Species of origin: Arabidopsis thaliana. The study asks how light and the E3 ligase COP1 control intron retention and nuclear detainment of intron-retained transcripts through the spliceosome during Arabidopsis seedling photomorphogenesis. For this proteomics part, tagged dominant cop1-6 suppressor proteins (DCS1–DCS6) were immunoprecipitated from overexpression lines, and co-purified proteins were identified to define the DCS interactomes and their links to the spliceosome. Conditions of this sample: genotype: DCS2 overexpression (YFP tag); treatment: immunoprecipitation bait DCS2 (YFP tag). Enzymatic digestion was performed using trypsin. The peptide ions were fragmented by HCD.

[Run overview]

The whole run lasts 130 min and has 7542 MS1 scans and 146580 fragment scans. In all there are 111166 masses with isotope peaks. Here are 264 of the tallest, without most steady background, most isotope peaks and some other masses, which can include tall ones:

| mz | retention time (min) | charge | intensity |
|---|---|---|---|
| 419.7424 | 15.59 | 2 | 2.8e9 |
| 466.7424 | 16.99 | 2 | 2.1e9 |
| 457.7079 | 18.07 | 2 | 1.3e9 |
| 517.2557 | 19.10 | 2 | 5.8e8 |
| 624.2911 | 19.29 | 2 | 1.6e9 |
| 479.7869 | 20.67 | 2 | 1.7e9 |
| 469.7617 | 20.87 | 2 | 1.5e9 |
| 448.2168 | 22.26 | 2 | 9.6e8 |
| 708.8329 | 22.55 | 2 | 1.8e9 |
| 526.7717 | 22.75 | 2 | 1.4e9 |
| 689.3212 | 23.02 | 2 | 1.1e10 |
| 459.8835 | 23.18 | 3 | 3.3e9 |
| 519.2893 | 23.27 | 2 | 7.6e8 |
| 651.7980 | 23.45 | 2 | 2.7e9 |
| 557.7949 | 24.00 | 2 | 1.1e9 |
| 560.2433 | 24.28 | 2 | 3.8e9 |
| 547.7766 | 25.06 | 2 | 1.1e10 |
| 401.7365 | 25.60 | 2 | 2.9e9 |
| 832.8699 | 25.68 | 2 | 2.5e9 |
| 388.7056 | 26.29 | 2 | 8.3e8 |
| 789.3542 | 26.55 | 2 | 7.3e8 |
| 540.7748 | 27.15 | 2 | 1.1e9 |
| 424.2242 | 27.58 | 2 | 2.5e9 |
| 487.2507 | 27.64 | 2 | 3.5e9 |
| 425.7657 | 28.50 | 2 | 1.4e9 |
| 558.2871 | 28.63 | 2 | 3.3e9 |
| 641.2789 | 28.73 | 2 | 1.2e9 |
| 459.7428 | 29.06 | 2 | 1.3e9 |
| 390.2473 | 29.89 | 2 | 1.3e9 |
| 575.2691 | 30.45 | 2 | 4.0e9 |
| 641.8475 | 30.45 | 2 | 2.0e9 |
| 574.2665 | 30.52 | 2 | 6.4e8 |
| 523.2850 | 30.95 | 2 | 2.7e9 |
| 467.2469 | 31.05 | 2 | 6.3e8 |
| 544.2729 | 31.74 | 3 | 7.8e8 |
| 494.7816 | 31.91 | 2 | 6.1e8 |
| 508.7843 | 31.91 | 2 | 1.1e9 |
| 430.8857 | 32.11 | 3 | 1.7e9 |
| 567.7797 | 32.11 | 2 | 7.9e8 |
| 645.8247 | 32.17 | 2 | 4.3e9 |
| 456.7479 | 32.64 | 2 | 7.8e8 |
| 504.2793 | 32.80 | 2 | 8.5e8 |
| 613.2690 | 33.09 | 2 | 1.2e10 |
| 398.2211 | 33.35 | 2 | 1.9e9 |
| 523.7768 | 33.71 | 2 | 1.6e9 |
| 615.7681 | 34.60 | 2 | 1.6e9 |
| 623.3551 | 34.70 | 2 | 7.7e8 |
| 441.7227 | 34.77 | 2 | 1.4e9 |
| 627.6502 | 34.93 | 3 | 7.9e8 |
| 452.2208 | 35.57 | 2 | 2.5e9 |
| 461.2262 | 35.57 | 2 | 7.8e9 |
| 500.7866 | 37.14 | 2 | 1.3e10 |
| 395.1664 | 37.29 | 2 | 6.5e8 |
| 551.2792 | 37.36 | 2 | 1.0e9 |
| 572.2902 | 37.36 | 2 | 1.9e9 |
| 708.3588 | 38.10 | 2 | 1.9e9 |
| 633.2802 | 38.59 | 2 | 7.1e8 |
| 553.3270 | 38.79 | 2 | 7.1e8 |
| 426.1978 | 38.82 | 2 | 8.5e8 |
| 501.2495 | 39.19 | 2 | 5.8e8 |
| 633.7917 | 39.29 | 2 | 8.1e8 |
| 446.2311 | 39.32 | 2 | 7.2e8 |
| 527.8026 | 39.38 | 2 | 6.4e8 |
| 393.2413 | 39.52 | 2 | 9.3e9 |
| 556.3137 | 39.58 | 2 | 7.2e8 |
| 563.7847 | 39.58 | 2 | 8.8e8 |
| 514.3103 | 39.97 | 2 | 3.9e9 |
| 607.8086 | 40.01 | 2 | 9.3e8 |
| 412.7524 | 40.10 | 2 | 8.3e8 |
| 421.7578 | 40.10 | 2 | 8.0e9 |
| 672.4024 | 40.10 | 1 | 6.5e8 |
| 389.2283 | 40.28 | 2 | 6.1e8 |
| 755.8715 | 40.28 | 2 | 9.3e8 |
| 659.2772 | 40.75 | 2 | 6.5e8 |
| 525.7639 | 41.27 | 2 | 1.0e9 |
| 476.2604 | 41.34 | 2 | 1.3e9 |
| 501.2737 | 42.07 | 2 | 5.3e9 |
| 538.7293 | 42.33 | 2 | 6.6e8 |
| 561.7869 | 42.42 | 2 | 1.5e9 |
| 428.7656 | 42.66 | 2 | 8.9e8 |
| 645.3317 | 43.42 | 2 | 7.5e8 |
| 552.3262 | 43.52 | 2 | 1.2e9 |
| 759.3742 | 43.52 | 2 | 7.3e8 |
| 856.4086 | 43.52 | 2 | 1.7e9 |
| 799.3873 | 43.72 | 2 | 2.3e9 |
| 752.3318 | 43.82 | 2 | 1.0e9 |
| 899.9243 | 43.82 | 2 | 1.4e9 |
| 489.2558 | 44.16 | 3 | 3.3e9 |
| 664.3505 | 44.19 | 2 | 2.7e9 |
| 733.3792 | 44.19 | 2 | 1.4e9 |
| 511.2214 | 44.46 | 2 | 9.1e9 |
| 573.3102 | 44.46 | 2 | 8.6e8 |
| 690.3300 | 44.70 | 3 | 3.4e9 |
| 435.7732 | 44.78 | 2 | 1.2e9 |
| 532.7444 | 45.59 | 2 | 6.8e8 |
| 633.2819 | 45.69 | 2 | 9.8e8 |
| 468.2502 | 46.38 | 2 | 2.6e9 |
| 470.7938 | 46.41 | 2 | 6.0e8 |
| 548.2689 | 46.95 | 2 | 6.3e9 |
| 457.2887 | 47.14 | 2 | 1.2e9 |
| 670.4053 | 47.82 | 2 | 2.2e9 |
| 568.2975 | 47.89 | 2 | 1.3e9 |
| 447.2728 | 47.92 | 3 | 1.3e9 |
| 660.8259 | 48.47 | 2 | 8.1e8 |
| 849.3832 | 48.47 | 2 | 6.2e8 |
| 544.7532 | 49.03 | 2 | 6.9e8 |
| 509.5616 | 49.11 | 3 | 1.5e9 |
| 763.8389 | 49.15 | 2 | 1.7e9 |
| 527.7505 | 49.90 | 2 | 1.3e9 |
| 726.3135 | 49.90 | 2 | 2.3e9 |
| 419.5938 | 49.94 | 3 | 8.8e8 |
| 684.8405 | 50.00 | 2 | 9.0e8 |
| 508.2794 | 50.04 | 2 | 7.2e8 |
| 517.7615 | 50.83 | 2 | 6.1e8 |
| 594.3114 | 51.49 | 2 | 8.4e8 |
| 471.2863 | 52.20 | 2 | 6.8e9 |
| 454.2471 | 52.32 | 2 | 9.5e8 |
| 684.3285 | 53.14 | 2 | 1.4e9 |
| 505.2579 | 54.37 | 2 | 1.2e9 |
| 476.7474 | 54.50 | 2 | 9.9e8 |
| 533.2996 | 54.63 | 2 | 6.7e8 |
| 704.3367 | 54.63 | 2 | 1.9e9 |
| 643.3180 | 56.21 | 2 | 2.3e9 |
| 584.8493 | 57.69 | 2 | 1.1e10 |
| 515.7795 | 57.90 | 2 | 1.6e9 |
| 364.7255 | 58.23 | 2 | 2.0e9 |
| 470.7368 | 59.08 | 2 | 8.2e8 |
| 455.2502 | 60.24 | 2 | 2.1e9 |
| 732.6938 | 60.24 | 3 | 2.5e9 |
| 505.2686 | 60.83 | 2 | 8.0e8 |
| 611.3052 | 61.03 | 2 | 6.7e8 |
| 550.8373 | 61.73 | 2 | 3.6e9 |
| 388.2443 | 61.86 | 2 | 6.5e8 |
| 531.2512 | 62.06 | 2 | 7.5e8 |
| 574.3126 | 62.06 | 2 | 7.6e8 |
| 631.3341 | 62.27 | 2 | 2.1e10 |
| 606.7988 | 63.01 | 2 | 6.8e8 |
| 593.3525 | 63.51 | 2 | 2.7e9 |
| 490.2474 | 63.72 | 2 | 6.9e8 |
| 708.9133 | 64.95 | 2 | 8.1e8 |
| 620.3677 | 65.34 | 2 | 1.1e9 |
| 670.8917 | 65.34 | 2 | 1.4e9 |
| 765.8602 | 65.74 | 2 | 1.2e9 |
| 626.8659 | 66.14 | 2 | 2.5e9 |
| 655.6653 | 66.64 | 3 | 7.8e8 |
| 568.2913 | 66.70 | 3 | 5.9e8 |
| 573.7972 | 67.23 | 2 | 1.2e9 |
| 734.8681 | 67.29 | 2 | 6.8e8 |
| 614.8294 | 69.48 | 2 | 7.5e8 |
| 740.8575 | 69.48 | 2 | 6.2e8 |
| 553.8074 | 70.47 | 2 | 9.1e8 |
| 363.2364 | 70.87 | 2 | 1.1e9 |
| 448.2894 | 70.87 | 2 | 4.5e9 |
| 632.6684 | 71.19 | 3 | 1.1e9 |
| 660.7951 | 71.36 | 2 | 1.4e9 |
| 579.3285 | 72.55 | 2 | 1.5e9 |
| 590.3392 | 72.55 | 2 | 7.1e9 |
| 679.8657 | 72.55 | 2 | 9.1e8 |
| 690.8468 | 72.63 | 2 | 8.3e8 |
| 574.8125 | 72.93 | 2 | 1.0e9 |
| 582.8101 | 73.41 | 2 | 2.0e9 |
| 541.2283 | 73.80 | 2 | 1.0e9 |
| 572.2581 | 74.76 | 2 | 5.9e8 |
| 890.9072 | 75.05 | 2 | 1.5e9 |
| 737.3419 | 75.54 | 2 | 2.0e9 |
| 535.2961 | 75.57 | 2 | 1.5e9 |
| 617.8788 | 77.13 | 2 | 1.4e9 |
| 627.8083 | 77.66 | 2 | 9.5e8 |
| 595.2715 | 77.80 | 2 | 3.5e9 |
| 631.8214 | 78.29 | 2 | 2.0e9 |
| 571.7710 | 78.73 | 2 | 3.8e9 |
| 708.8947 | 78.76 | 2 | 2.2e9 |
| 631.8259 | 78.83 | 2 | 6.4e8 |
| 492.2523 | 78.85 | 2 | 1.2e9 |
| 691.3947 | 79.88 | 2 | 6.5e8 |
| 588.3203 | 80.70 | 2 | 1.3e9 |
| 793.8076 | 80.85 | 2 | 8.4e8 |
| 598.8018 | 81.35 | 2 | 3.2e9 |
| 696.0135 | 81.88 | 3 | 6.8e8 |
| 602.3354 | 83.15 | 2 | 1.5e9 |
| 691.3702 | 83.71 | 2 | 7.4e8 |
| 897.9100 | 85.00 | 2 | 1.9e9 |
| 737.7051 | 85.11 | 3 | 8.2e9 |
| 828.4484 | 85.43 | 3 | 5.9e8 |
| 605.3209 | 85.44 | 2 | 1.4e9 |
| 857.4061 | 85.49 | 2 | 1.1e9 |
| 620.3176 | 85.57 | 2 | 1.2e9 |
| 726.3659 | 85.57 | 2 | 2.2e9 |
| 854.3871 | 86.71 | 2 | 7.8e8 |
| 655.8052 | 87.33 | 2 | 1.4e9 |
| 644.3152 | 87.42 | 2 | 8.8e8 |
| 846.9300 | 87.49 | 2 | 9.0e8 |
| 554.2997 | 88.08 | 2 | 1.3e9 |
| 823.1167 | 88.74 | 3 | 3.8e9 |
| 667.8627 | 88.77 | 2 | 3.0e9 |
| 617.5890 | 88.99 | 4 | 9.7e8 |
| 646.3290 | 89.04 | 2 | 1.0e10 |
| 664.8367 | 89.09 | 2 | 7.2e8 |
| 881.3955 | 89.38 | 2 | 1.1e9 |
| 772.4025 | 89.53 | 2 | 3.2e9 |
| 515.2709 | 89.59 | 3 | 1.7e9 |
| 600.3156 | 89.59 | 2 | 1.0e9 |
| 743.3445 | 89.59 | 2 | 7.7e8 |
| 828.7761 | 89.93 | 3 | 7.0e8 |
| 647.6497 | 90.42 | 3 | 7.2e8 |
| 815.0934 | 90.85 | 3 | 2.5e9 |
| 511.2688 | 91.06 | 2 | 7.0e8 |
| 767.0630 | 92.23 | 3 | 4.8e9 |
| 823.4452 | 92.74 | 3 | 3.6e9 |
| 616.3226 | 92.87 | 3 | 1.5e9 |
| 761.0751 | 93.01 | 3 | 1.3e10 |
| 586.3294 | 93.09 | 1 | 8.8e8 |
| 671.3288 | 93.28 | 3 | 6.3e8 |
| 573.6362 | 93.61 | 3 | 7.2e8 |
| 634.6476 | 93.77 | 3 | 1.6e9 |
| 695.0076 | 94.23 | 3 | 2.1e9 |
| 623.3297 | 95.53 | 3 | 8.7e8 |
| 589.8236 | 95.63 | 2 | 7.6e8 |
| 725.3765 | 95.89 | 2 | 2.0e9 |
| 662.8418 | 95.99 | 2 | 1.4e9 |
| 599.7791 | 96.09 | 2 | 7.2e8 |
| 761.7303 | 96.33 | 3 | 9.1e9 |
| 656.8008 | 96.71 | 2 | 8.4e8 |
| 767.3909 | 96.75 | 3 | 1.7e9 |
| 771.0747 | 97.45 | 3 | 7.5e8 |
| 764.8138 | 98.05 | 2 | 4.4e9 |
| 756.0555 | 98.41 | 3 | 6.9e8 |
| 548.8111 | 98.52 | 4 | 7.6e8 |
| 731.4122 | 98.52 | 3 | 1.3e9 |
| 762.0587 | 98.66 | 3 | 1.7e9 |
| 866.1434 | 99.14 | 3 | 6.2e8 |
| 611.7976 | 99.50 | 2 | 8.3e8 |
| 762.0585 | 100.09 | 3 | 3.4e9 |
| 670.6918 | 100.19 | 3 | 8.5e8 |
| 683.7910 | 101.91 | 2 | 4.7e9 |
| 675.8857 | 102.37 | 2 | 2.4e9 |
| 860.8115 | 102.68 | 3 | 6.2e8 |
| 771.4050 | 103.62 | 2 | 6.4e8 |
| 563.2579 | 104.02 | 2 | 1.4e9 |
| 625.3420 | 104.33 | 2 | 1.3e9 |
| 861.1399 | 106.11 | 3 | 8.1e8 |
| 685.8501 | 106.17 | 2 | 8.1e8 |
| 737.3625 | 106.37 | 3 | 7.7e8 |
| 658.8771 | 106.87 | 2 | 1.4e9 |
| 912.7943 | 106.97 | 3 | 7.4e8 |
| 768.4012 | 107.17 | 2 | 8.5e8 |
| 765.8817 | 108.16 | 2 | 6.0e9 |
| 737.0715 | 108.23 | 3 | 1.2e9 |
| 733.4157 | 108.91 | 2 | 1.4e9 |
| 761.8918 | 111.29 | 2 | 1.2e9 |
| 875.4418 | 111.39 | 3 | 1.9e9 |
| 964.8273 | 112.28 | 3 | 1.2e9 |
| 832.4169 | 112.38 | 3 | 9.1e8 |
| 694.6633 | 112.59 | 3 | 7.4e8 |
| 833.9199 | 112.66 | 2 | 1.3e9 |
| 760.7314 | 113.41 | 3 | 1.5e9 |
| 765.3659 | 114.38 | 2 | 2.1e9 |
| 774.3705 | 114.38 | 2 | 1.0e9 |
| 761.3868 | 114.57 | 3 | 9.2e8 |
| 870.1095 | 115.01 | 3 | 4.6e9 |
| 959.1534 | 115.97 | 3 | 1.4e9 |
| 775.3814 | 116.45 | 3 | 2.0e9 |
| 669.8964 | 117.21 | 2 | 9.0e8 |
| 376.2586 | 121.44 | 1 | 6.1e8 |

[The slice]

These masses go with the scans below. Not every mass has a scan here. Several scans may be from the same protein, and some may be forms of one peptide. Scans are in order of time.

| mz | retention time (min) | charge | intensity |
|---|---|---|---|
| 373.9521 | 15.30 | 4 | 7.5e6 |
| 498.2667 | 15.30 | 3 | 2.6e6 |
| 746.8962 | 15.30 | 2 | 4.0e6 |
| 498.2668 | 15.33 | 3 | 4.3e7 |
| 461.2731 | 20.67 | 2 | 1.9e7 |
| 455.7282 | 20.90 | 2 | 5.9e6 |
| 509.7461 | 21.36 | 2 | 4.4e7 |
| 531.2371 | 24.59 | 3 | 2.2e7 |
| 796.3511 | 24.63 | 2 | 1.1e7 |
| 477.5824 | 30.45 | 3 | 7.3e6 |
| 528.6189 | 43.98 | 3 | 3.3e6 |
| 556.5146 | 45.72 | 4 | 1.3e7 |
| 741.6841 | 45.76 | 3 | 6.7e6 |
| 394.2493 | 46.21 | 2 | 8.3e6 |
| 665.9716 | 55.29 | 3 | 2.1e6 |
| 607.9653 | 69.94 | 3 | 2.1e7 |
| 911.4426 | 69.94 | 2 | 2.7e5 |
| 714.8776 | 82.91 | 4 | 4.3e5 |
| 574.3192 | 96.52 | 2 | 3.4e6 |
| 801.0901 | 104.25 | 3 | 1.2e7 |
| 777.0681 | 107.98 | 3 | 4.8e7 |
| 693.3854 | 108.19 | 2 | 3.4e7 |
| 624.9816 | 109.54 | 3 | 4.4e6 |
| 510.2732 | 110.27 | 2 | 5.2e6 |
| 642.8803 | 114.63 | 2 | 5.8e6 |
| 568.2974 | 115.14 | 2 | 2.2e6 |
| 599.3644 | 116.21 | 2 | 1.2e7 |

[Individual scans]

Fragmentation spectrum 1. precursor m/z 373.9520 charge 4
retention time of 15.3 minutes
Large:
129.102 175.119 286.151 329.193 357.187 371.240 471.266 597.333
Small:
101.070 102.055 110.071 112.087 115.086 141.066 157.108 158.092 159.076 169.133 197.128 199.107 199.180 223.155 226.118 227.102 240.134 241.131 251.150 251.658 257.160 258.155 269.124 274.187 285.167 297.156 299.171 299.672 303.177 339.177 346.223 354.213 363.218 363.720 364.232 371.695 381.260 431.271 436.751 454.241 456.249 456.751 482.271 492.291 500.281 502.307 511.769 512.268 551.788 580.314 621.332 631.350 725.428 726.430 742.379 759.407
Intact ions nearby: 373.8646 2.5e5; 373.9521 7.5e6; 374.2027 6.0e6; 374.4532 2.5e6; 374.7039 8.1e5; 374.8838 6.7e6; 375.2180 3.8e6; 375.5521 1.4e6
Top candidate: REAPQGEKPEPVR [0.99]
Fragment matches: 101.070 Imm-Q, 102.055 Imm-E, 112.087 Imm-R-17, 157.108 y1-18, 158.092 y1-17, 169.133 int. PV-28, 175.119 y1, 197.128 int. PV, 199.107 int. PE-28, 226.118 int. PQ, 227.102 int. PE, 257.160 y2-17, 258.155 a2, 269.124 b2-17, 274.187 y2, 286.151 b2, 297.156 int. APQ, 299.171 y5^2, 329.193 a3, 339.177 b3-18, 354.213 y3-17, 357.187 b3, 363.218 y6^2, 371.240 y3, 454.241 b4, 456.249 y8^2, 482.271 y4-18, 500.281 y4, 511.769 y9-17^2, 597.333 y5, 725.428 y6
Probable second peptide in the scan: HLLQEAKQR (3+), giving 251.150 b2, 303.177 y2, 364.232 b3, 431.271 y3, 492.291 b4, 502.307 y4, 621.332 b5, 631.350 y5, 759.407 y6

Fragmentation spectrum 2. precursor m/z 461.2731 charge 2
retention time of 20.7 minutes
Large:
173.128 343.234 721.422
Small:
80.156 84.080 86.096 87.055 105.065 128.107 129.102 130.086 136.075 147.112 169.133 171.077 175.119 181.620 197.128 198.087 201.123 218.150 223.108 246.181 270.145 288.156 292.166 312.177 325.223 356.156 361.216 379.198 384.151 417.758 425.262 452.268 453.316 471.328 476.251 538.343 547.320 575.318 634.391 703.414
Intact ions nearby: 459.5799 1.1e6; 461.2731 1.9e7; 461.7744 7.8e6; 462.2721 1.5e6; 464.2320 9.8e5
Top candidate: SISYKPVK [0.99]
Fragment matches: 84.080 Imm-K-17, 86.096 Imm-L/I, 129.102 y1-18, 130.086 y1-17, 136.075 Imm-Y, 147.112 y1, 169.133 int. PV-28, 173.128 a2, 197.128 int. PV, 201.123 b2, 246.181 y2, 270.145 b3-18, 288.156 b3, 292.166 int. YK, 325.223 y3-18, 343.234 y3, 361.216 y6^2, 379.198 int. SYK, 417.758 y7^2, 452.268 p-18^2, 453.316 y4-18, 471.328 y4, 476.251 int. SYKP, 634.391 y5, 703.414 y6-18, 721.422 y6

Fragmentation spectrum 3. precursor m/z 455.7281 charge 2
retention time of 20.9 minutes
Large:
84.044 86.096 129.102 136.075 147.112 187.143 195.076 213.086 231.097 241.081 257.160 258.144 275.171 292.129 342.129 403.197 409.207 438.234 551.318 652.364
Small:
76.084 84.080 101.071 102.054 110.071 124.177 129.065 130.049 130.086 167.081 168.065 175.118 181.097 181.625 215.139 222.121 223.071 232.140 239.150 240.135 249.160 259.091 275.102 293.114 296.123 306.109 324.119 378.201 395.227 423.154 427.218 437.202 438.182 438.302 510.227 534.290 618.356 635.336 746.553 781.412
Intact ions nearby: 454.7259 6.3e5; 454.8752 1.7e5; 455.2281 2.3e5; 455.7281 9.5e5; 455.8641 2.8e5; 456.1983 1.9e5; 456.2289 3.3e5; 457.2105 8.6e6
Top candidate: EETLYQK [0.99]
Fragment matches: 84.044 Imm-E-18, 84.080 Imm-K-17, 86.096 Imm-L/I, 101.071 Imm-Q, 102.054 a1, 129.102 y1-18, 130.086 y1-17, 136.075 Imm-Y, 147.112 y1, 187.143 int. TL-28, 215.139 int. TL, 231.097 a2, 241.081 b2-18, 257.160 y2-18, 258.144 y2-17, 259.091 b2, 275.171 y2, 292.129 int. YQ, 342.129 b3-18, 378.201 int. TLY, 438.234 y3, 534.290 y4-17, 551.318 y4, 635.336 y5-17, 652.364 y5, 781.412 y6

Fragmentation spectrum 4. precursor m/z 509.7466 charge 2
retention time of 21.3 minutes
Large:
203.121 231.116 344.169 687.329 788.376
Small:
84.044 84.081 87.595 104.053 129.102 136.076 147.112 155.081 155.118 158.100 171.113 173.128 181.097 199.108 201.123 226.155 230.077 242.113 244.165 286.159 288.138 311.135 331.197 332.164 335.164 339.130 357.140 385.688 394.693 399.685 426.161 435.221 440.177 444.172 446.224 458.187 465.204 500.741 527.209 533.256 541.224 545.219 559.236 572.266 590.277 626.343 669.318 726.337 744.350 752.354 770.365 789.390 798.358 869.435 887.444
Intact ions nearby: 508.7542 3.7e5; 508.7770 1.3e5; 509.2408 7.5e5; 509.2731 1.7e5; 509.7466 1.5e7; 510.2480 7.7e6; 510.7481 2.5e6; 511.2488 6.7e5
Top candidate: MVTPGSDSPK [0.99]
Fragment matches: 84.081 Imm-K-17, 104.053 Imm-M, 129.102 y1-18, 147.112 y1, 155.081 int. PG, 171.113 int. TP-28, 173.128 int. VT-28, 181.097 int. TP-18, 199.108 int. TP, 201.123 int. VT, 203.121 a2, 226.155 y2-18, 231.116 b2, 242.113 int. PGS, 244.165 y2, 331.197 y3, 332.164 b3, 335.164 y7-18^2, 344.169 y7^2, 357.140 int. PGSD, 385.688 y8-18^2, 394.693 y8^2, 435.221 y9-18^2, 444.172 int. PGSDS, 446.224 y4, 500.741 p-18^2, 533.256 y5, 541.224 int. PGSDSP, 572.266 y6-18, 590.277 y6, 669.318 y7-18, 687.329 y7, 770.365 y8-18, 788.376 y8, 869.435 y9-18, 887.444 y9

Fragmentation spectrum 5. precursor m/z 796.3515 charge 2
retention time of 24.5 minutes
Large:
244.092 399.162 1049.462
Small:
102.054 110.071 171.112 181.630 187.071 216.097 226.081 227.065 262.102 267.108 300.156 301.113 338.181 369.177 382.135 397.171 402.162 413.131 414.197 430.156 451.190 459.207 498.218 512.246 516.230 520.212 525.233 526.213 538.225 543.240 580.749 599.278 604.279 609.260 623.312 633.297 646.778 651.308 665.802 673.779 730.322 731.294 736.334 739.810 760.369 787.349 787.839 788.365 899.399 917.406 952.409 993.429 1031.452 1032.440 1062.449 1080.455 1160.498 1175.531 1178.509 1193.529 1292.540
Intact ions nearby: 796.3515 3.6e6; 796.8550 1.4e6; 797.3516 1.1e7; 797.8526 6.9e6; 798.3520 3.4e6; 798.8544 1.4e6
Top candidate: IGENEPSEHSIHEN [0.99]
Fragment matches: 102.054 Imm-E, 110.071 Imm-H, 171.112 b2, 187.071 int. GE, 244.092 y2-18, 262.102 y2, 267.108 int. EH, 300.156 b3, 301.113 int. GEN, 338.181 int. HSI, 382.135 y3-17, 397.171 b4-17, 399.162 y3, 414.197 b4, 430.156 int. GENE, 451.190 int. PSEH, 512.246 y4, 516.230 y9-18^2, 525.233 y9^2, 526.213 b5-17, 538.225 int. PSEHS, 543.240 b5, 580.749 y10-18^2, 599.278 y5, 646.778 y11^2, 651.308 int. PSEHSI, 665.802 b12^2, 730.322 b13^2, 731.294 y13-17^2, 736.334 y6, 739.810 y13^2, 787.349 p-18^2, 787.839 p-17^2, 952.409 y8, 993.429 b9, 1031.452 y9-18, 1032.440 y9-17, 1049.462 y9, 1062.449 b10-18, 1080.455 b10, 1160.498 y10-18, 1175.531 b11-18, 1178.509 y10, 1193.529 b11, 1292.540 y11

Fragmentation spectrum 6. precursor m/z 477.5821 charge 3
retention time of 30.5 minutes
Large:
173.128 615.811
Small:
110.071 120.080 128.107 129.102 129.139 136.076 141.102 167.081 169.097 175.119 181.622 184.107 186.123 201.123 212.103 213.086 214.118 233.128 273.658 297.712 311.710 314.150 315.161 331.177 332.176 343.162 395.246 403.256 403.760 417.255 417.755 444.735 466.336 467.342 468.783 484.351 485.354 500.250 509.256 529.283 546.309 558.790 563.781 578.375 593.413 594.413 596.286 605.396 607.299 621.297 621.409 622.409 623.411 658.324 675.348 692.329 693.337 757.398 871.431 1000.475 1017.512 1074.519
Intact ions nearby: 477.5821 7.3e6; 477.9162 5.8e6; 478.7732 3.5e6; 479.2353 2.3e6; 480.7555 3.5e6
Top candidate: SINVENVETNRR [0.99]
Fragment matches: 173.128 a2, 175.119 y1, 186.123 int. NV-28, 201.123 b2, 214.118 int. NV, 273.658 y4^2, 343.162 int. NVE, 444.735 y7^2, 500.250 y8-18^2, 509.256 y8^2, 529.283 y4-17, 546.309 y4, 558.790 y9^2, 607.299 y10-17^2, 615.811 y10^2, 658.324 y5-17, 675.348 y5, 757.398 y6-17, 871.431 y7-17, 1000.475 y8-17, 1017.512 y8

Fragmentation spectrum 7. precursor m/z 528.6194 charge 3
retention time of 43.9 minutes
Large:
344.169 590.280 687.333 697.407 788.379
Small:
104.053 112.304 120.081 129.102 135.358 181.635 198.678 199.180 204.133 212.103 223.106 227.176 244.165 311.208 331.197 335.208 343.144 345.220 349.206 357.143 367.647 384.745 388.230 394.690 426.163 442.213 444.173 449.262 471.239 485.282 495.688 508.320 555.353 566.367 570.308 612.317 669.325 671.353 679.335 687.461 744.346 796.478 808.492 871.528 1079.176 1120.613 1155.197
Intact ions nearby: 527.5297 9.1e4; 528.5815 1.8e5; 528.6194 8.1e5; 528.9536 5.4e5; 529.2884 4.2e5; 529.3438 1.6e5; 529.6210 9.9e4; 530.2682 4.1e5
Compared with scan 4, this peptide measures about 565.36 Da heavier. Recurring here: scan 4's y2, y3, y6, y7, y7^2, y8 and y8^2. Moved by the same mass: scan 4's b2 to 796.478 (b7 here).
Top candidate: LLKPNMVTPGSDSPK [0.99]
Fragment matches: 104.053 Imm-M, 129.102 y1-18, 199.180 a2, 212.103 int. PN, 227.176 b2, 244.165 y2, 331.197 y3, 343.144 int. PNM, 344.169 y7^2, 349.206 b6^2, 357.143 int. PGSD, 394.690 y8^2, 442.213 int. PNMV, 444.173 int. PGSDS, 449.262 b8^2, 471.239 int. KPNM, 566.367 b5, 590.280 y6, 669.325 y7-18, 679.335 y13^2, 687.333 y7, 697.407 b6, 788.379 y8, 796.478 b7, 1120.613 b11-18

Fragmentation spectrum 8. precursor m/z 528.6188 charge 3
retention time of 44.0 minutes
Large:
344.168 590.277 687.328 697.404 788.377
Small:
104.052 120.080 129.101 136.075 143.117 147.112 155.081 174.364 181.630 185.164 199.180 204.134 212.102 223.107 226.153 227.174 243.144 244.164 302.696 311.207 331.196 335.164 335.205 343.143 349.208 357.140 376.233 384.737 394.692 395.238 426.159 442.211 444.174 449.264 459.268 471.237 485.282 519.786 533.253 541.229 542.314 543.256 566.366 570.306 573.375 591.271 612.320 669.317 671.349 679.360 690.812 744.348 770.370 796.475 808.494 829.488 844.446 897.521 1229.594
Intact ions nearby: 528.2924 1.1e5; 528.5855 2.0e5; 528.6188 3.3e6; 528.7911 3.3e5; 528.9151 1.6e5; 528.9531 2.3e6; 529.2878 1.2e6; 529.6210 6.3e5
The same precursor as scan 7 and at about the same time. The peaks in common include scan 7's b8^2, y2, y3, y6, y7, y7^2, y8 and y8^2.
Top candidate: LLKPNMVTPGSDSPK [0.99]
Fragment matches: 104.052 Imm-M, 129.101 y1-18, 147.112 y1, 155.081 int. PG, 199.180 a2, 212.102 int. PN, 226.153 y2-18, 227.174 b2, 244.164 y2, 331.196 y3, 335.164 y7-18^2, 343.143 int. PNM, 344.168 y7^2, 349.208 b6^2, 357.140 int. PGSD, 394.692 y8^2, 442.211 int. PNMV, 444.174 int. PGSDS, 449.264 b8^2, 471.237 int. KPNM, 533.253 y5, 543.256 int. PNMVT, 566.366 b5, 590.277 y6, 669.317 y7-18, 687.328 y7, 697.404 b6, 770.370 y8-18, 788.377 y8, 796.475 b7, 897.521 b8, 1229.594 y12

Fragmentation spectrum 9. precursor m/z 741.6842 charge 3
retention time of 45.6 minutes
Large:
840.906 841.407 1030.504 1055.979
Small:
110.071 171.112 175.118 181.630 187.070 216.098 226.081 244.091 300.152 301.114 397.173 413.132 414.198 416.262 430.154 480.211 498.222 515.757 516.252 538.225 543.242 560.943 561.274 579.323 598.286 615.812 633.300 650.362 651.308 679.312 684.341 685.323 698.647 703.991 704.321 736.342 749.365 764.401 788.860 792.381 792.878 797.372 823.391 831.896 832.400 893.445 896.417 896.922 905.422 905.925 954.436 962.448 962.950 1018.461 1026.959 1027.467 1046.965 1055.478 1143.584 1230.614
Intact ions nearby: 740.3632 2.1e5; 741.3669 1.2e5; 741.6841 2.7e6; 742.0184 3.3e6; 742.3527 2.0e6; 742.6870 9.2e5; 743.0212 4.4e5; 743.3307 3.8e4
Relative to scan 5, the neutral mass is about 631.34 Da heavier. Shared peaks include scan 5's b2, b3, b4 and b5. Moved by the same mass, divided by the ion's charge: that scan's y2 to 893.445 (y8 here), y3 to 1030.504 (y9 here), y4 to 1143.584 (y10 here), y5 to 1230.614 (y11 here), y9^2 to 840.906 (y15^2 here).
Top candidate: IGENEPSEHSIHENAYGLAR [0.99]
Fragment matches: 110.071 Imm-H, 171.112 b2, 175.118 y1, 187.070 int. GE, 216.098 int. EN-28, 226.081 int. EN-18, 244.091 int. EN, 300.152 b3, 301.114 int. GEN, 397.173 b4-17, 414.198 b4, 416.262 y4, 430.154 int. GENE, 515.757 y9^2, 538.225 int. PSEHS, 543.242 b5, 579.323 y5, 615.812 y11^2, 650.362 y6, 651.308 int. PSEHSI, 684.341 y12^2, 703.991 y19^3, 704.321 y19^3+i, 764.401 y7, 792.381 y14^2, 792.878 y14^2+i, 831.896 y15-18^2, 832.400 y15-17^2, 840.906 y15^2, 841.407 y15^2+i, 893.445 y8, 896.417 y16-18^2, 896.922 y16-17^2, 905.422 y16^2, 905.925 y16^2+i, 962.448 y17^2, 962.950 y17^2+i, 1018.461 y18-17^2, 1026.959 y18^2, 1027.467 y18^2+i, 1030.504 y9, 1046.965 y19-17^2, 1055.478 y19^2, 1055.979 y19^2+i, 1143.584 y10, 1230.614 y11

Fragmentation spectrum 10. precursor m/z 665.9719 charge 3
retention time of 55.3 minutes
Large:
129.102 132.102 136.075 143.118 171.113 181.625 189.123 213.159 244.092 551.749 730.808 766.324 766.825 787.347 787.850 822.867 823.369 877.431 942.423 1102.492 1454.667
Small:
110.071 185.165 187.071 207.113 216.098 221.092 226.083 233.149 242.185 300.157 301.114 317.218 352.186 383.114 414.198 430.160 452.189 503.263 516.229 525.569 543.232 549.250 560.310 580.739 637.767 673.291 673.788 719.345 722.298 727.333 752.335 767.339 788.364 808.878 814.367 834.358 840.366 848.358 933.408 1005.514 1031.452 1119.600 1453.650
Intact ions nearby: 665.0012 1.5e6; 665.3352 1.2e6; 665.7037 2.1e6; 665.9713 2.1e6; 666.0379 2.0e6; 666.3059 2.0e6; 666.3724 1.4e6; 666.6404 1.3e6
Compared with scan 9, this peptide measures about 227.14 Da lighter. The peaks in common include scan 9's b2, b3 and b4. Shifted by that mass: that scan's y4 to 189.123 (y2 here), y5 to 352.186 (y3 here).
Top candidate: IGENEPSEHSIHENAYGL [0.99]
Fragment matches: 110.071 Imm-H, 132.102 y1, 136.075 Imm-Y, 143.118 a2, 171.113 b2, 189.123 y2, 300.157 b3, 301.114 int. GEN, 352.186 y3, 414.198 b4, 430.160 int. GENE, 452.189 int. HENA, 787.347 b14^2, 787.850 b14^2+i, 822.867 b15^2, 823.369 b15^2+i, 840.366 y15-17^2

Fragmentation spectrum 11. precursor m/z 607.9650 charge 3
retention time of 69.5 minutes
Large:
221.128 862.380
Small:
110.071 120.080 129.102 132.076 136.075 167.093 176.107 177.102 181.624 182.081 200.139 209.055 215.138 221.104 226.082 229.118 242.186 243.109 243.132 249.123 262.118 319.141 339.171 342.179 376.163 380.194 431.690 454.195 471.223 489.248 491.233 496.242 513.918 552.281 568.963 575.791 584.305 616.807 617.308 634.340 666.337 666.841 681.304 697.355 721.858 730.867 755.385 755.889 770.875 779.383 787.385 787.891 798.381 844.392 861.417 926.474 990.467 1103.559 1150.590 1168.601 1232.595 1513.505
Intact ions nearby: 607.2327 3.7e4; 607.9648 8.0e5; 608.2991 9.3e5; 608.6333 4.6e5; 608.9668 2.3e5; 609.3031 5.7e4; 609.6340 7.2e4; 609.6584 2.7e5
Top candidate: TFNQVEIKPEM(ox)IGHY [0.99]
Fragment matches: 110.071 Imm-H, 120.080 Imm-F, 136.075 Imm-Y, 182.081 y1, 215.138 int. EI-28, 221.128 a2, 229.118 int. VE, 242.186 int. IK, 243.109 int. NQ, 243.132 int. EI, 249.123 b2, 262.118 int. FN, 319.141 y2, 342.179 int. NQV, 376.163 y3, 431.690 y7^2, 471.223 int. NQVE, 489.248 y4, 491.233 b4, 552.281 y9^2, 616.807 y10^2, 617.308 y10^2+i, 634.340 y11-64^2, 666.337 y11^2, 666.841 y11^2+i, 681.304 int. PEM(ox)IGH, 721.858 y12-17^2, 755.385 y13-64^2, 755.889 y13-64^2+i, 787.385 y13^2, 787.891 y13^2+i, 798.381 y7-64, 862.380 y7, 926.474 y8-64, 990.467 y8, 1103.559 y9, 1168.601 b10-18, 1232.595 y10

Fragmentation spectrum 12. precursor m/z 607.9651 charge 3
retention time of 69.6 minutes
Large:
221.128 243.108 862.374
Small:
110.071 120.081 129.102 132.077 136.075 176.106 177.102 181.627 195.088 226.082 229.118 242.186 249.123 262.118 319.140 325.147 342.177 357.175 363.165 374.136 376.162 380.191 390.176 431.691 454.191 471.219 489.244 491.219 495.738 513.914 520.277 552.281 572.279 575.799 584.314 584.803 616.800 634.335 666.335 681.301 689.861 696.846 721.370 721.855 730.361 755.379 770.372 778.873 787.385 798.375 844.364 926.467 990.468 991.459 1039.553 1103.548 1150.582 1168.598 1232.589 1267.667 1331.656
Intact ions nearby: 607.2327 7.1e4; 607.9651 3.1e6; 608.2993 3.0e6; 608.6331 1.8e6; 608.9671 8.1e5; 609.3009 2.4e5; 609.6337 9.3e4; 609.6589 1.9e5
The same precursor as scan 11 and at about the same time. Shared peaks include scan 11's y7^2, y8, y9, y9^2, y10, y10^2, y11^2 and y13^2.
Top candidate: TFNQVEIKPEM(ox)IGHY [0.99]
Fragment matches: 110.071 Imm-H, 120.081 Imm-F, 136.075 Imm-Y, 195.088 int. GH, 221.128 a2, 229.118 int. VE, 242.186 int. IK, 243.108 int. NQ, 249.123 b2, 262.118 int. FN, 319.140 y2, 342.177 int. NQV, 357.175 int. QVE, 363.165 b3, 374.136 int. PEM(ox), 376.162 y3, 390.176 int. FNQ, 431.691 y7^2, 471.219 int. NQVE, 489.244 y4, 491.219 b4, 495.738 y8^2, 520.277 b9-18^2, 552.281 y9^2, 572.279 b5-18, 584.803 b10-18^2, 616.800 y10^2, 634.335 y11-64^2, 666.335 y11^2, 681.301 int. PEM(ox)IGH, 721.855 y12-17^2, 730.361 y12^2, 778.873 y13-17^2, 787.385 y13^2, 798.375 y7-64, 844.364 y7-18, 862.374 y7, 926.467 y8-64, 990.468 y8, 1039.553 b9-18, 1103.548 y9, 1168.598 b10-18, 1232.589 y10, 1267.667 y11-64, 1331.656 y11

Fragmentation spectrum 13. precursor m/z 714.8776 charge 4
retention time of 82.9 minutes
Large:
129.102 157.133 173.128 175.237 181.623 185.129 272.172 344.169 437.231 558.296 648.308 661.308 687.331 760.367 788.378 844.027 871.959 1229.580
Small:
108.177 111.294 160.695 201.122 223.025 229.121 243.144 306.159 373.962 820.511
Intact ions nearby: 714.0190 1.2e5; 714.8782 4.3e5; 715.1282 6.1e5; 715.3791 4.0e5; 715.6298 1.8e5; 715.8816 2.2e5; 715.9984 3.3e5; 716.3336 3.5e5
Compared with scan 7, the neutral mass is about 1272.64 Da heavier. Shared peaks include that scan's y7, y7^2 and y8.
Top candidate: ALSDHHVLLEGTLLKPNMVTPGSDSPK [0.90]
Fragment matches: 129.102 y1-18, 157.133 a2, 173.128 int. LS-28, 185.129 b2, 201.122 int. LS, 344.169 y7^2, 437.231 b8^2, 558.296 b10^2, 661.308 b6, 687.331 y7, 760.367 b7, 788.378 y8, 1229.580 y12

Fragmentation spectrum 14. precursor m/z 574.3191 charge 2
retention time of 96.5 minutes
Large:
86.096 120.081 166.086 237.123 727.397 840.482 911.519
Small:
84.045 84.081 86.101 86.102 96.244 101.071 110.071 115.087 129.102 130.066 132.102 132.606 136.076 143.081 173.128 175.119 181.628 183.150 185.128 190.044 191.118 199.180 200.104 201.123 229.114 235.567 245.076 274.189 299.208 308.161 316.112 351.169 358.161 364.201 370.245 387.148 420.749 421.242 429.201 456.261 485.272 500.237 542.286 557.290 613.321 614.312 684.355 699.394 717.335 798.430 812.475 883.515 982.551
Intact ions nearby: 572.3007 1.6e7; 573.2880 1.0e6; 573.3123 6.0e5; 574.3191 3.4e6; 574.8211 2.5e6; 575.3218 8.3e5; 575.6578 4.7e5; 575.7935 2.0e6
Top candidate: KVAADEILAAF [0.99]
Fragment matches: 84.045 Imm-E-18, 84.081 Imm-K-17, 86.096 Imm-L/I, 115.087 int. AA-28, 120.081 Imm-F, 143.081 int. AA, 166.086 y1, 185.128 int. LA, 237.123 y2, 245.076 int. DE, 299.208 b3, 308.161 y3, 316.112 int. ADE, 358.161 int. DEI, 364.201 b7^2, 370.245 b4, 387.148 int. AADE, 420.749 b8^2, 421.242 y4, 429.201 int. ADEI, 456.261 b9^2, 485.272 b5, 614.312 b6, 727.397 b7, 840.482 b8, 911.519 b9, 982.551 b10

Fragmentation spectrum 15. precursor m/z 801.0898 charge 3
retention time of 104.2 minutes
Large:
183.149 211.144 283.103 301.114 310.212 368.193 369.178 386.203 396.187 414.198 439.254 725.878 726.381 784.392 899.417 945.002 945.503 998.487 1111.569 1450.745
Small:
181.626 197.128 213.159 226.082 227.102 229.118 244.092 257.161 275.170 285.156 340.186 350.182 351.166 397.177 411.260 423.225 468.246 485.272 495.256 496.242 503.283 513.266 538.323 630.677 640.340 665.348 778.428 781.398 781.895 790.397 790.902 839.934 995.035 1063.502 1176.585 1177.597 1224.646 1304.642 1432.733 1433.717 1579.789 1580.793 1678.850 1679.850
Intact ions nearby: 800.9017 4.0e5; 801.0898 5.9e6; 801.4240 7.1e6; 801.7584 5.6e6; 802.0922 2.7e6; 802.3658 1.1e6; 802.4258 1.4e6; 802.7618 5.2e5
Top candidate: ENGLVPIVEPEILVDGSHDIQK [0.99]
Fragment matches: 183.149 int. PI-28, 197.128 int. VP, 211.144 int. PI, 213.159 int. LV, 226.082 b2-18, 227.102 int. EP, 229.118 int. VE, 244.092 b2, 257.161 y2-18, 275.170 y2, 283.103 b3-18, 285.156 int. NGL, 301.114 b3, 310.212 int. LVP, 340.186 int. PEI, 386.203 a4, 396.187 b4-18, 414.198 b4, 439.254 int. PIVE, 485.272 y4-18, 495.256 b5-18, 496.242 b5-17, 503.283 y4, 513.266 b5, 640.340 y5, 665.348 int. PIVEPE, 725.878 y13^2, 726.381 y13^2+i, 781.398 y14-18^2, 781.895 y14-18^2+i, 784.392 y7, 790.397 y14^2, 790.902 y14^2+i, 839.934 y15^2, 899.417 y8, 945.002 y17^2, 945.503 y17^2+i, 998.487 y9, 1111.569 y10, 1177.597 b11, 1224.646 y11, 1432.733 y13-18, 1433.717 y13-17, 1450.745 y13, 1579.789 y14, 1580.793 y14+i, 1678.850 y15, 1679.850 y15+i

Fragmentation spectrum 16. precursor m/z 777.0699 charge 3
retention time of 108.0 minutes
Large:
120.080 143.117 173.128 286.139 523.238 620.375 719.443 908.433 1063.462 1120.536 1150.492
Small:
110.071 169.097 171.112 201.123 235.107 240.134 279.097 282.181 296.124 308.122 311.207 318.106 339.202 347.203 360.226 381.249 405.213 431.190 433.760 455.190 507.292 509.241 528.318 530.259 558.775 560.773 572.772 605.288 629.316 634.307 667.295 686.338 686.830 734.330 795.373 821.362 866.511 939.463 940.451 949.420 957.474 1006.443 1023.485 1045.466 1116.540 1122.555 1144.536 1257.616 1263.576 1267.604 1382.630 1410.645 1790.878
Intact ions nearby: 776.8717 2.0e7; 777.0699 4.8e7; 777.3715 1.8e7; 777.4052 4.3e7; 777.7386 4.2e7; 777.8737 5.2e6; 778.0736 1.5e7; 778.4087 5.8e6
Top candidate: TVPAAVPAIVFLSGGQSEEEATR [0.99]
Fragment matches: 120.080 Imm-F, 173.128 a2, 201.123 b2, 240.134 int. PAA, 282.181 int. PAI, 339.202 int. VPAA, 347.203 y3, 360.226 int. IVF, 381.249 int. VPAI, 405.213 int. FLSG, 507.292 int. PAAVPA, 528.318 int. PAIVF, 605.288 y5, 734.330 y6, 821.362 y7, 949.420 y8, 1006.443 y9, 1063.462 y10, 1150.492 y11, 1263.576 y12, 1410.645 y13, 1790.878 y17

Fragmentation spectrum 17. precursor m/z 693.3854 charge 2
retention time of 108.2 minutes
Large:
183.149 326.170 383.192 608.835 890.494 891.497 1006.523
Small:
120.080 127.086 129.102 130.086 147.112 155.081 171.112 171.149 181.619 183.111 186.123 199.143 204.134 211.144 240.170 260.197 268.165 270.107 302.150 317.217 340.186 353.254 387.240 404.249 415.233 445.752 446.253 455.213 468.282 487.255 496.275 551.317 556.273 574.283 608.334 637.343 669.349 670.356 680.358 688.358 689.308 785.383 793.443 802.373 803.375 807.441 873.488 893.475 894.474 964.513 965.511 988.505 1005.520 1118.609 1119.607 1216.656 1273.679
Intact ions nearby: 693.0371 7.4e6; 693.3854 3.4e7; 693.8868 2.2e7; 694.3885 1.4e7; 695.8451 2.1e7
Top candidate: IGPLDPLEFSLGK [0.99]
Fragment matches: 120.080 Imm-F, 129.102 y1-18, 130.086 y1-17, 147.112 y1, 171.112 b2, 186.123 y2-18, 204.134 y2, 240.170 a3, 268.165 b3, 317.217 y3, 326.170 int. PLD, 340.186 int. PLE, 383.192 int. GPLD, 404.249 y4, 445.752 y8^2, 455.213 int. DPLE, 468.282 a5, 487.255 int. PLEF, 496.275 b5, 551.317 y5, 574.283 int. PLEFS, 608.334 y11^2, 680.358 y6, 793.443 y7, 890.494 y8, 964.513 b9-18, 1005.520 y9, 1118.609 y10

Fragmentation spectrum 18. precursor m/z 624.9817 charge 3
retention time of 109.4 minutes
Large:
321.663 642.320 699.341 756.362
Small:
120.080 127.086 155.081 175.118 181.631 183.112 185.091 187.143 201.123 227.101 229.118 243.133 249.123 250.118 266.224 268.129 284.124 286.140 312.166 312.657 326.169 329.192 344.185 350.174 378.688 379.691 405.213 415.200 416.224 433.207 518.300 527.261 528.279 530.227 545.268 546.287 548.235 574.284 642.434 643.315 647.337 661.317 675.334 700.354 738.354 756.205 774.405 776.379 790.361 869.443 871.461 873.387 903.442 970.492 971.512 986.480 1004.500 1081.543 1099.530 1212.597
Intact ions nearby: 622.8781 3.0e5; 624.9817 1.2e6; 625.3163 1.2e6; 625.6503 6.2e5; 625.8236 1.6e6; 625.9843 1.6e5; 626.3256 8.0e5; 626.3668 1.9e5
Top candidate: IDPSTFLETLGGPESPGR [0.99]
Fragment matches: 120.080 Imm-F, 127.086 int. GP-28, 155.081 int. GP, 175.118 y1, 185.091 int. PS, 201.123 a2, 227.101 int. PE, 229.118 b2, 243.133 int. LE, 249.123 int. TF, 268.129 int. PST-18, 284.124 int. GPE, 286.140 int. PST, 312.166 y3-17, 312.657 y6-18^2, 321.663 y6^2, 326.169 b3, 329.192 y3, 350.174 y7^2, 378.688 y8^2, 416.224 y4, 433.207 int. PSTF, 527.261 y5-18, 545.268 y5, 546.287 int. PSTFL, 642.320 y6, 661.317 b6, 675.334 int. PSTFLE, 699.341 y7, 738.354 y8-18, 756.362 y8, 774.405 b7, 869.443 y9, 903.442 b8, 970.492 y10, 986.480 b9-18, 1004.500 b9, 1099.530 y11

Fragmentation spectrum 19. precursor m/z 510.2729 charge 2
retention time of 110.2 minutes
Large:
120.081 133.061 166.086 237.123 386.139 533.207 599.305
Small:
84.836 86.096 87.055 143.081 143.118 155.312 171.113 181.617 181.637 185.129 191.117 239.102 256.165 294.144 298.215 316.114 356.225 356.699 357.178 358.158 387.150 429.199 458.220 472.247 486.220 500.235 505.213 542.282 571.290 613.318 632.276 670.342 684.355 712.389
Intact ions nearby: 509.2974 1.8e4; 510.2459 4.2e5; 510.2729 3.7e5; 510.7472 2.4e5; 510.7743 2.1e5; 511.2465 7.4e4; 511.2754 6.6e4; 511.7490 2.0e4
Against scan 14, the neutral mass is about 128.09 Da lighter. Shared peaks include scan 14's y1 and y2. Shifted by that mass: scan 14's b3 to 171.113 (b2 here), b5 to 357.178 (b4 here), b6 to 486.220 (b5 here), b7 to 599.305 (b6 here), b8 to 712.389 (b7 here).
Top candidate: VAADEILAAF [0.99]
Fragment matches: 86.096 Imm-L/I, 120.081 Imm-F, 143.081 int. AA, 143.118 a2, 166.086 y1, 171.113 b2, 185.129 int. LA, 237.123 y2, 256.165 int. LAA, 298.215 int. ILA, 316.114 int. ADE, 357.178 b4, 387.150 int. AADE, 429.199 int. ADEI, 486.220 b5, 599.305 b6, 712.389 b7

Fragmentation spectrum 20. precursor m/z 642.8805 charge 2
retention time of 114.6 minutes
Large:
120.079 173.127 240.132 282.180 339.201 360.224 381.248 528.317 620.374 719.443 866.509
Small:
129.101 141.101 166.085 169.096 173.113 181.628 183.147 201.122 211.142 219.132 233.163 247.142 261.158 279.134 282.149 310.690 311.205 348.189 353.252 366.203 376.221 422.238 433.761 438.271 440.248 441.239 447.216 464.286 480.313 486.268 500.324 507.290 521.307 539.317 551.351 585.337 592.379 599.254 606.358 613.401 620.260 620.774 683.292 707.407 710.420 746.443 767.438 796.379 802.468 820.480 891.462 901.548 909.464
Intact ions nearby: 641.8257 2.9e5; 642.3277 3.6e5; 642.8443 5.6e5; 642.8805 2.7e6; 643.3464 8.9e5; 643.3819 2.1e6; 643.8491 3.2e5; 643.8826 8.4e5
Against scan 16, the neutral mass is about 1044.44 Da lighter. The peaks in common include that scan's b2. Shifted by that mass: that scan's y12 to 219.132 (y2 here), y13 to 366.203 (y3 here), y17 to 746.443 (y7 here).
Top candidate: TVPAAVPAIVFLS [0.99]
Fragment matches: 120.079 Imm-F, 173.127 a2, 201.122 b2, 219.132 y2, 240.132 int. PAA, 282.180 int. PAI, 339.201 int. VPAA, 348.189 y3-18, 360.224 int. IVF, 366.203 y3, 381.248 int. VPAI, 422.238 b5-18, 440.248 b5, 507.290 int. PAAVPA, 521.307 b6-18, 528.317 int. PAIVF, 539.317 b6, 707.407 b8, 746.443 y7, 802.468 b9-18, 820.480 b9, 901.548 b10-18

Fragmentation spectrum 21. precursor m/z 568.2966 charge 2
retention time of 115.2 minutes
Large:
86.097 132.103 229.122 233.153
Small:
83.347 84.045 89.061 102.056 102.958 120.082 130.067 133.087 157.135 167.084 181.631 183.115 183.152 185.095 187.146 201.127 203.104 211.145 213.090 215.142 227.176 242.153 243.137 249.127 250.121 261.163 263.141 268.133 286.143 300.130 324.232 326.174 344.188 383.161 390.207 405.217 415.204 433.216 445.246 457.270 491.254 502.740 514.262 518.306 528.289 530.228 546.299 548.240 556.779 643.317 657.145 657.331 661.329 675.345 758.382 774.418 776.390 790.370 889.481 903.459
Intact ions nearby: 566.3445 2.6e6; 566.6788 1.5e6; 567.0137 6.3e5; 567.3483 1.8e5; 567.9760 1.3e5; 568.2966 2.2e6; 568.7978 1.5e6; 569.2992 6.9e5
Against scan 18, the neutral mass is about 737.34 Da lighter. Recurring here: scan 18's b2, b3, b6, b7 and b8. Shifted by that mass: scan 18's y9 to 132.103 (y1 here), y10 to 233.153 (y2 here).
Top candidate: IDPSTFLETL [0.99]
Fragment matches: 84.045 Imm-E-18, 86.097 Imm-L/I, 102.056 Imm-E, 120.082 Imm-F, 132.103 y1, 167.084 int. PS-18, 185.095 int. PS, 201.127 a2, 213.090 int. DP, 215.142 y2-18, 229.122 b2, 233.153 y2, 243.137 int. LE, 249.127 int. TF, 261.163 int. FL, 268.133 int. PST-18, 286.143 int. PST, 326.174 b3, 344.188 y3-18, 390.207 int. FLE, 433.216 int. PSTF, 457.270 y4-18, 491.254 int. TFLE, 514.262 b5, 546.299 int. PSTFL, 643.317 b6-18, 661.329 b6, 675.345 int. PSTFLE, 774.418 b7, 889.481 y8-18, 903.459 b8

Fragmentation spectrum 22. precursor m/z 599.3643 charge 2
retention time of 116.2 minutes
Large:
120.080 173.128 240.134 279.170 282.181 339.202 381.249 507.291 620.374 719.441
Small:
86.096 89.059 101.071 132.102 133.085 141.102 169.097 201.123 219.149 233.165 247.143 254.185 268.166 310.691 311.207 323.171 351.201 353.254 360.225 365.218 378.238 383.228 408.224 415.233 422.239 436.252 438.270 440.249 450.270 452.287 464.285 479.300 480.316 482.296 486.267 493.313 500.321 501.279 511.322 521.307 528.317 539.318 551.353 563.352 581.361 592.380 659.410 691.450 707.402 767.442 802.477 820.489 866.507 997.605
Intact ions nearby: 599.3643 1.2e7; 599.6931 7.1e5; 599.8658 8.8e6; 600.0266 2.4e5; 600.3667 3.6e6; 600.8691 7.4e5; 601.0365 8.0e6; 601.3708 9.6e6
Relative to scan 20, this peptide measures about 87.03 Da lighter. The peaks in common include that scan's b2, b5, b6, b8 and b9. Shifted by that mass: that scan's y2 to 132.102 (y1 here), y3 to 279.170 (y2 here), y7 to 659.410 (y6 here).
Top candidate: TVPAAVPAIVFL [0.99]
Fragment matches: 86.096 Imm-L/I, 120.080 Imm-F, 132.102 y1, 173.128 a2, 201.123 b2, 240.134 int. PAA, 268.166 int. VPA, 279.170 y2, 282.181 int. PAI, 339.202 int. VPAA, 351.201 b4-18, 360.225 y3-18, 378.238 y3, 381.249 int. VPAI, 422.239 b5-18, 436.252 int. PAAVP, 440.249 b5, 507.291 int. PAAVPA, 511.322 a6, 521.307 b6-18, 528.317 int. PAIVF, 539.318 b6, 659.410 y6, 707.402 b8, 802.477 b9-18, 820.489 b9, 997.605 y10

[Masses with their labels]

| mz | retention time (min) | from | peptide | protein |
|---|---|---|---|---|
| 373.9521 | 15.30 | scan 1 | REAPQGEKPEPVR | RPS15A |
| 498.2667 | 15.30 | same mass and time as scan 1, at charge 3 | REAPQGEKPEPVR | RPS15A |
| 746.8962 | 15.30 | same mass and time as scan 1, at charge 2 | REAPQGEKPEPVR | RPS15A |
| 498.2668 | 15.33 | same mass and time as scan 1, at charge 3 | REAPQGEKPEPVR | RPS15A |
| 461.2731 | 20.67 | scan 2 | SISYKPVK | RPS15A (or a close relative) |
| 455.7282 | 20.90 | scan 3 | EETLYQK | FBA8 (or a close relative) |
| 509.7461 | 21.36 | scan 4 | MVTPGSDSPK | FBA8 (or a close relative) |
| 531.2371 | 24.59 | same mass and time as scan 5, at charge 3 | IGENEPSEHSIHEN | FBA8 |
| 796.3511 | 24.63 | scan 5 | IGENEPSEHSIHEN | FBA8 |
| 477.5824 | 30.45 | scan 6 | SINVENVETNRR | FBA8 |
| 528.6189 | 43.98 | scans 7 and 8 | LLKPNMVTPGSDSPK | FBA8 (or a close relative) |
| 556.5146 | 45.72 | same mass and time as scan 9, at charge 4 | IGENEPSEHSIHENAYGLAR | FBA8 |
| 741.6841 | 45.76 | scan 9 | IGENEPSEHSIHENAYGLAR | FBA8 |
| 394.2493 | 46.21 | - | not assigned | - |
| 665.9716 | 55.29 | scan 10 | IGENEPSEHSIHENAYGL | FBA8 |
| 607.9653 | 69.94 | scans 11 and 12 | TFNQVEIKPEM(ox)IGHY | RPS15A (or a close relative) |
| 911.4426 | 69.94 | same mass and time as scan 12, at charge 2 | TFNQVEIKPEM(ox)IGHY | RPS15A (or a close relative) |
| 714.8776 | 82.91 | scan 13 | ALSDHHVLLEGTLLKPNMVTPGSDSPK | FBA8 |
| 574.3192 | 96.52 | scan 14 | KVAADEILAAF | hypothetical protein (A0A7G2DXL7) |
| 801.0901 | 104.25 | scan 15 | ENGLVPIVEPEILVDGSHDIQK | FBA8 (or a close relative) |
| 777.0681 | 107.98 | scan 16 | TVPAAVPAIVFLSGGQSEEEATR | FBA8 (or a close relative) |
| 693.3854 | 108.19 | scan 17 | IGPLDPLEFSLGK | hypothetical protein (A0A7G2DXL7) |
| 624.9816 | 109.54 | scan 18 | IDPSTFLETLGGPESPGR | hypothetical protein (A0A7G2DXL7) |
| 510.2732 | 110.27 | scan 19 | VAADEILAAF | hypothetical protein (A0A7G2DXL7) |
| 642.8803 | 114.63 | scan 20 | TVPAAVPAIVFLS | FBA8 (or a close relative) |
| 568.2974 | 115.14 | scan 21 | IDPSTFLETL | hypothetical protein (A0A7G2DXL7) |
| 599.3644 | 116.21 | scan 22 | TVPAAVPAIVFL | FBA8 (or a close relative) |

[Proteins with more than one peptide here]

- Scans 1, 2, 11 and 12: 3 peptides of Small ribosomal subunit protein uS19u (RPS15A, Q08112). These scans cover residues 72-84, 108-122 and 127-134 of its 152 residues. 2 of the peptides could also come from a close relative.
- Scans 3, 4, 5, 6, 7, 8, 9, 10, 13, 15, 16, 20 and 22: 12 peptides of Fructose-bisphosphate aldolase 8, cytosolic (FBA8, Q9LF98). These scans cover residues 42-53, 76-82, 149-168, 175-196, 211-237 and 254-276 of its 358 residues. 7 of the peptides could also come from a close relative.
- Scans 14, 17, 18, 19 and 21: 5 peptides of hypothetical protein (AT9943_LOCUS1560, A0A7G2DXL7). These scans cover residues 65-75, 83-100 and 169-181 of its 423 residues.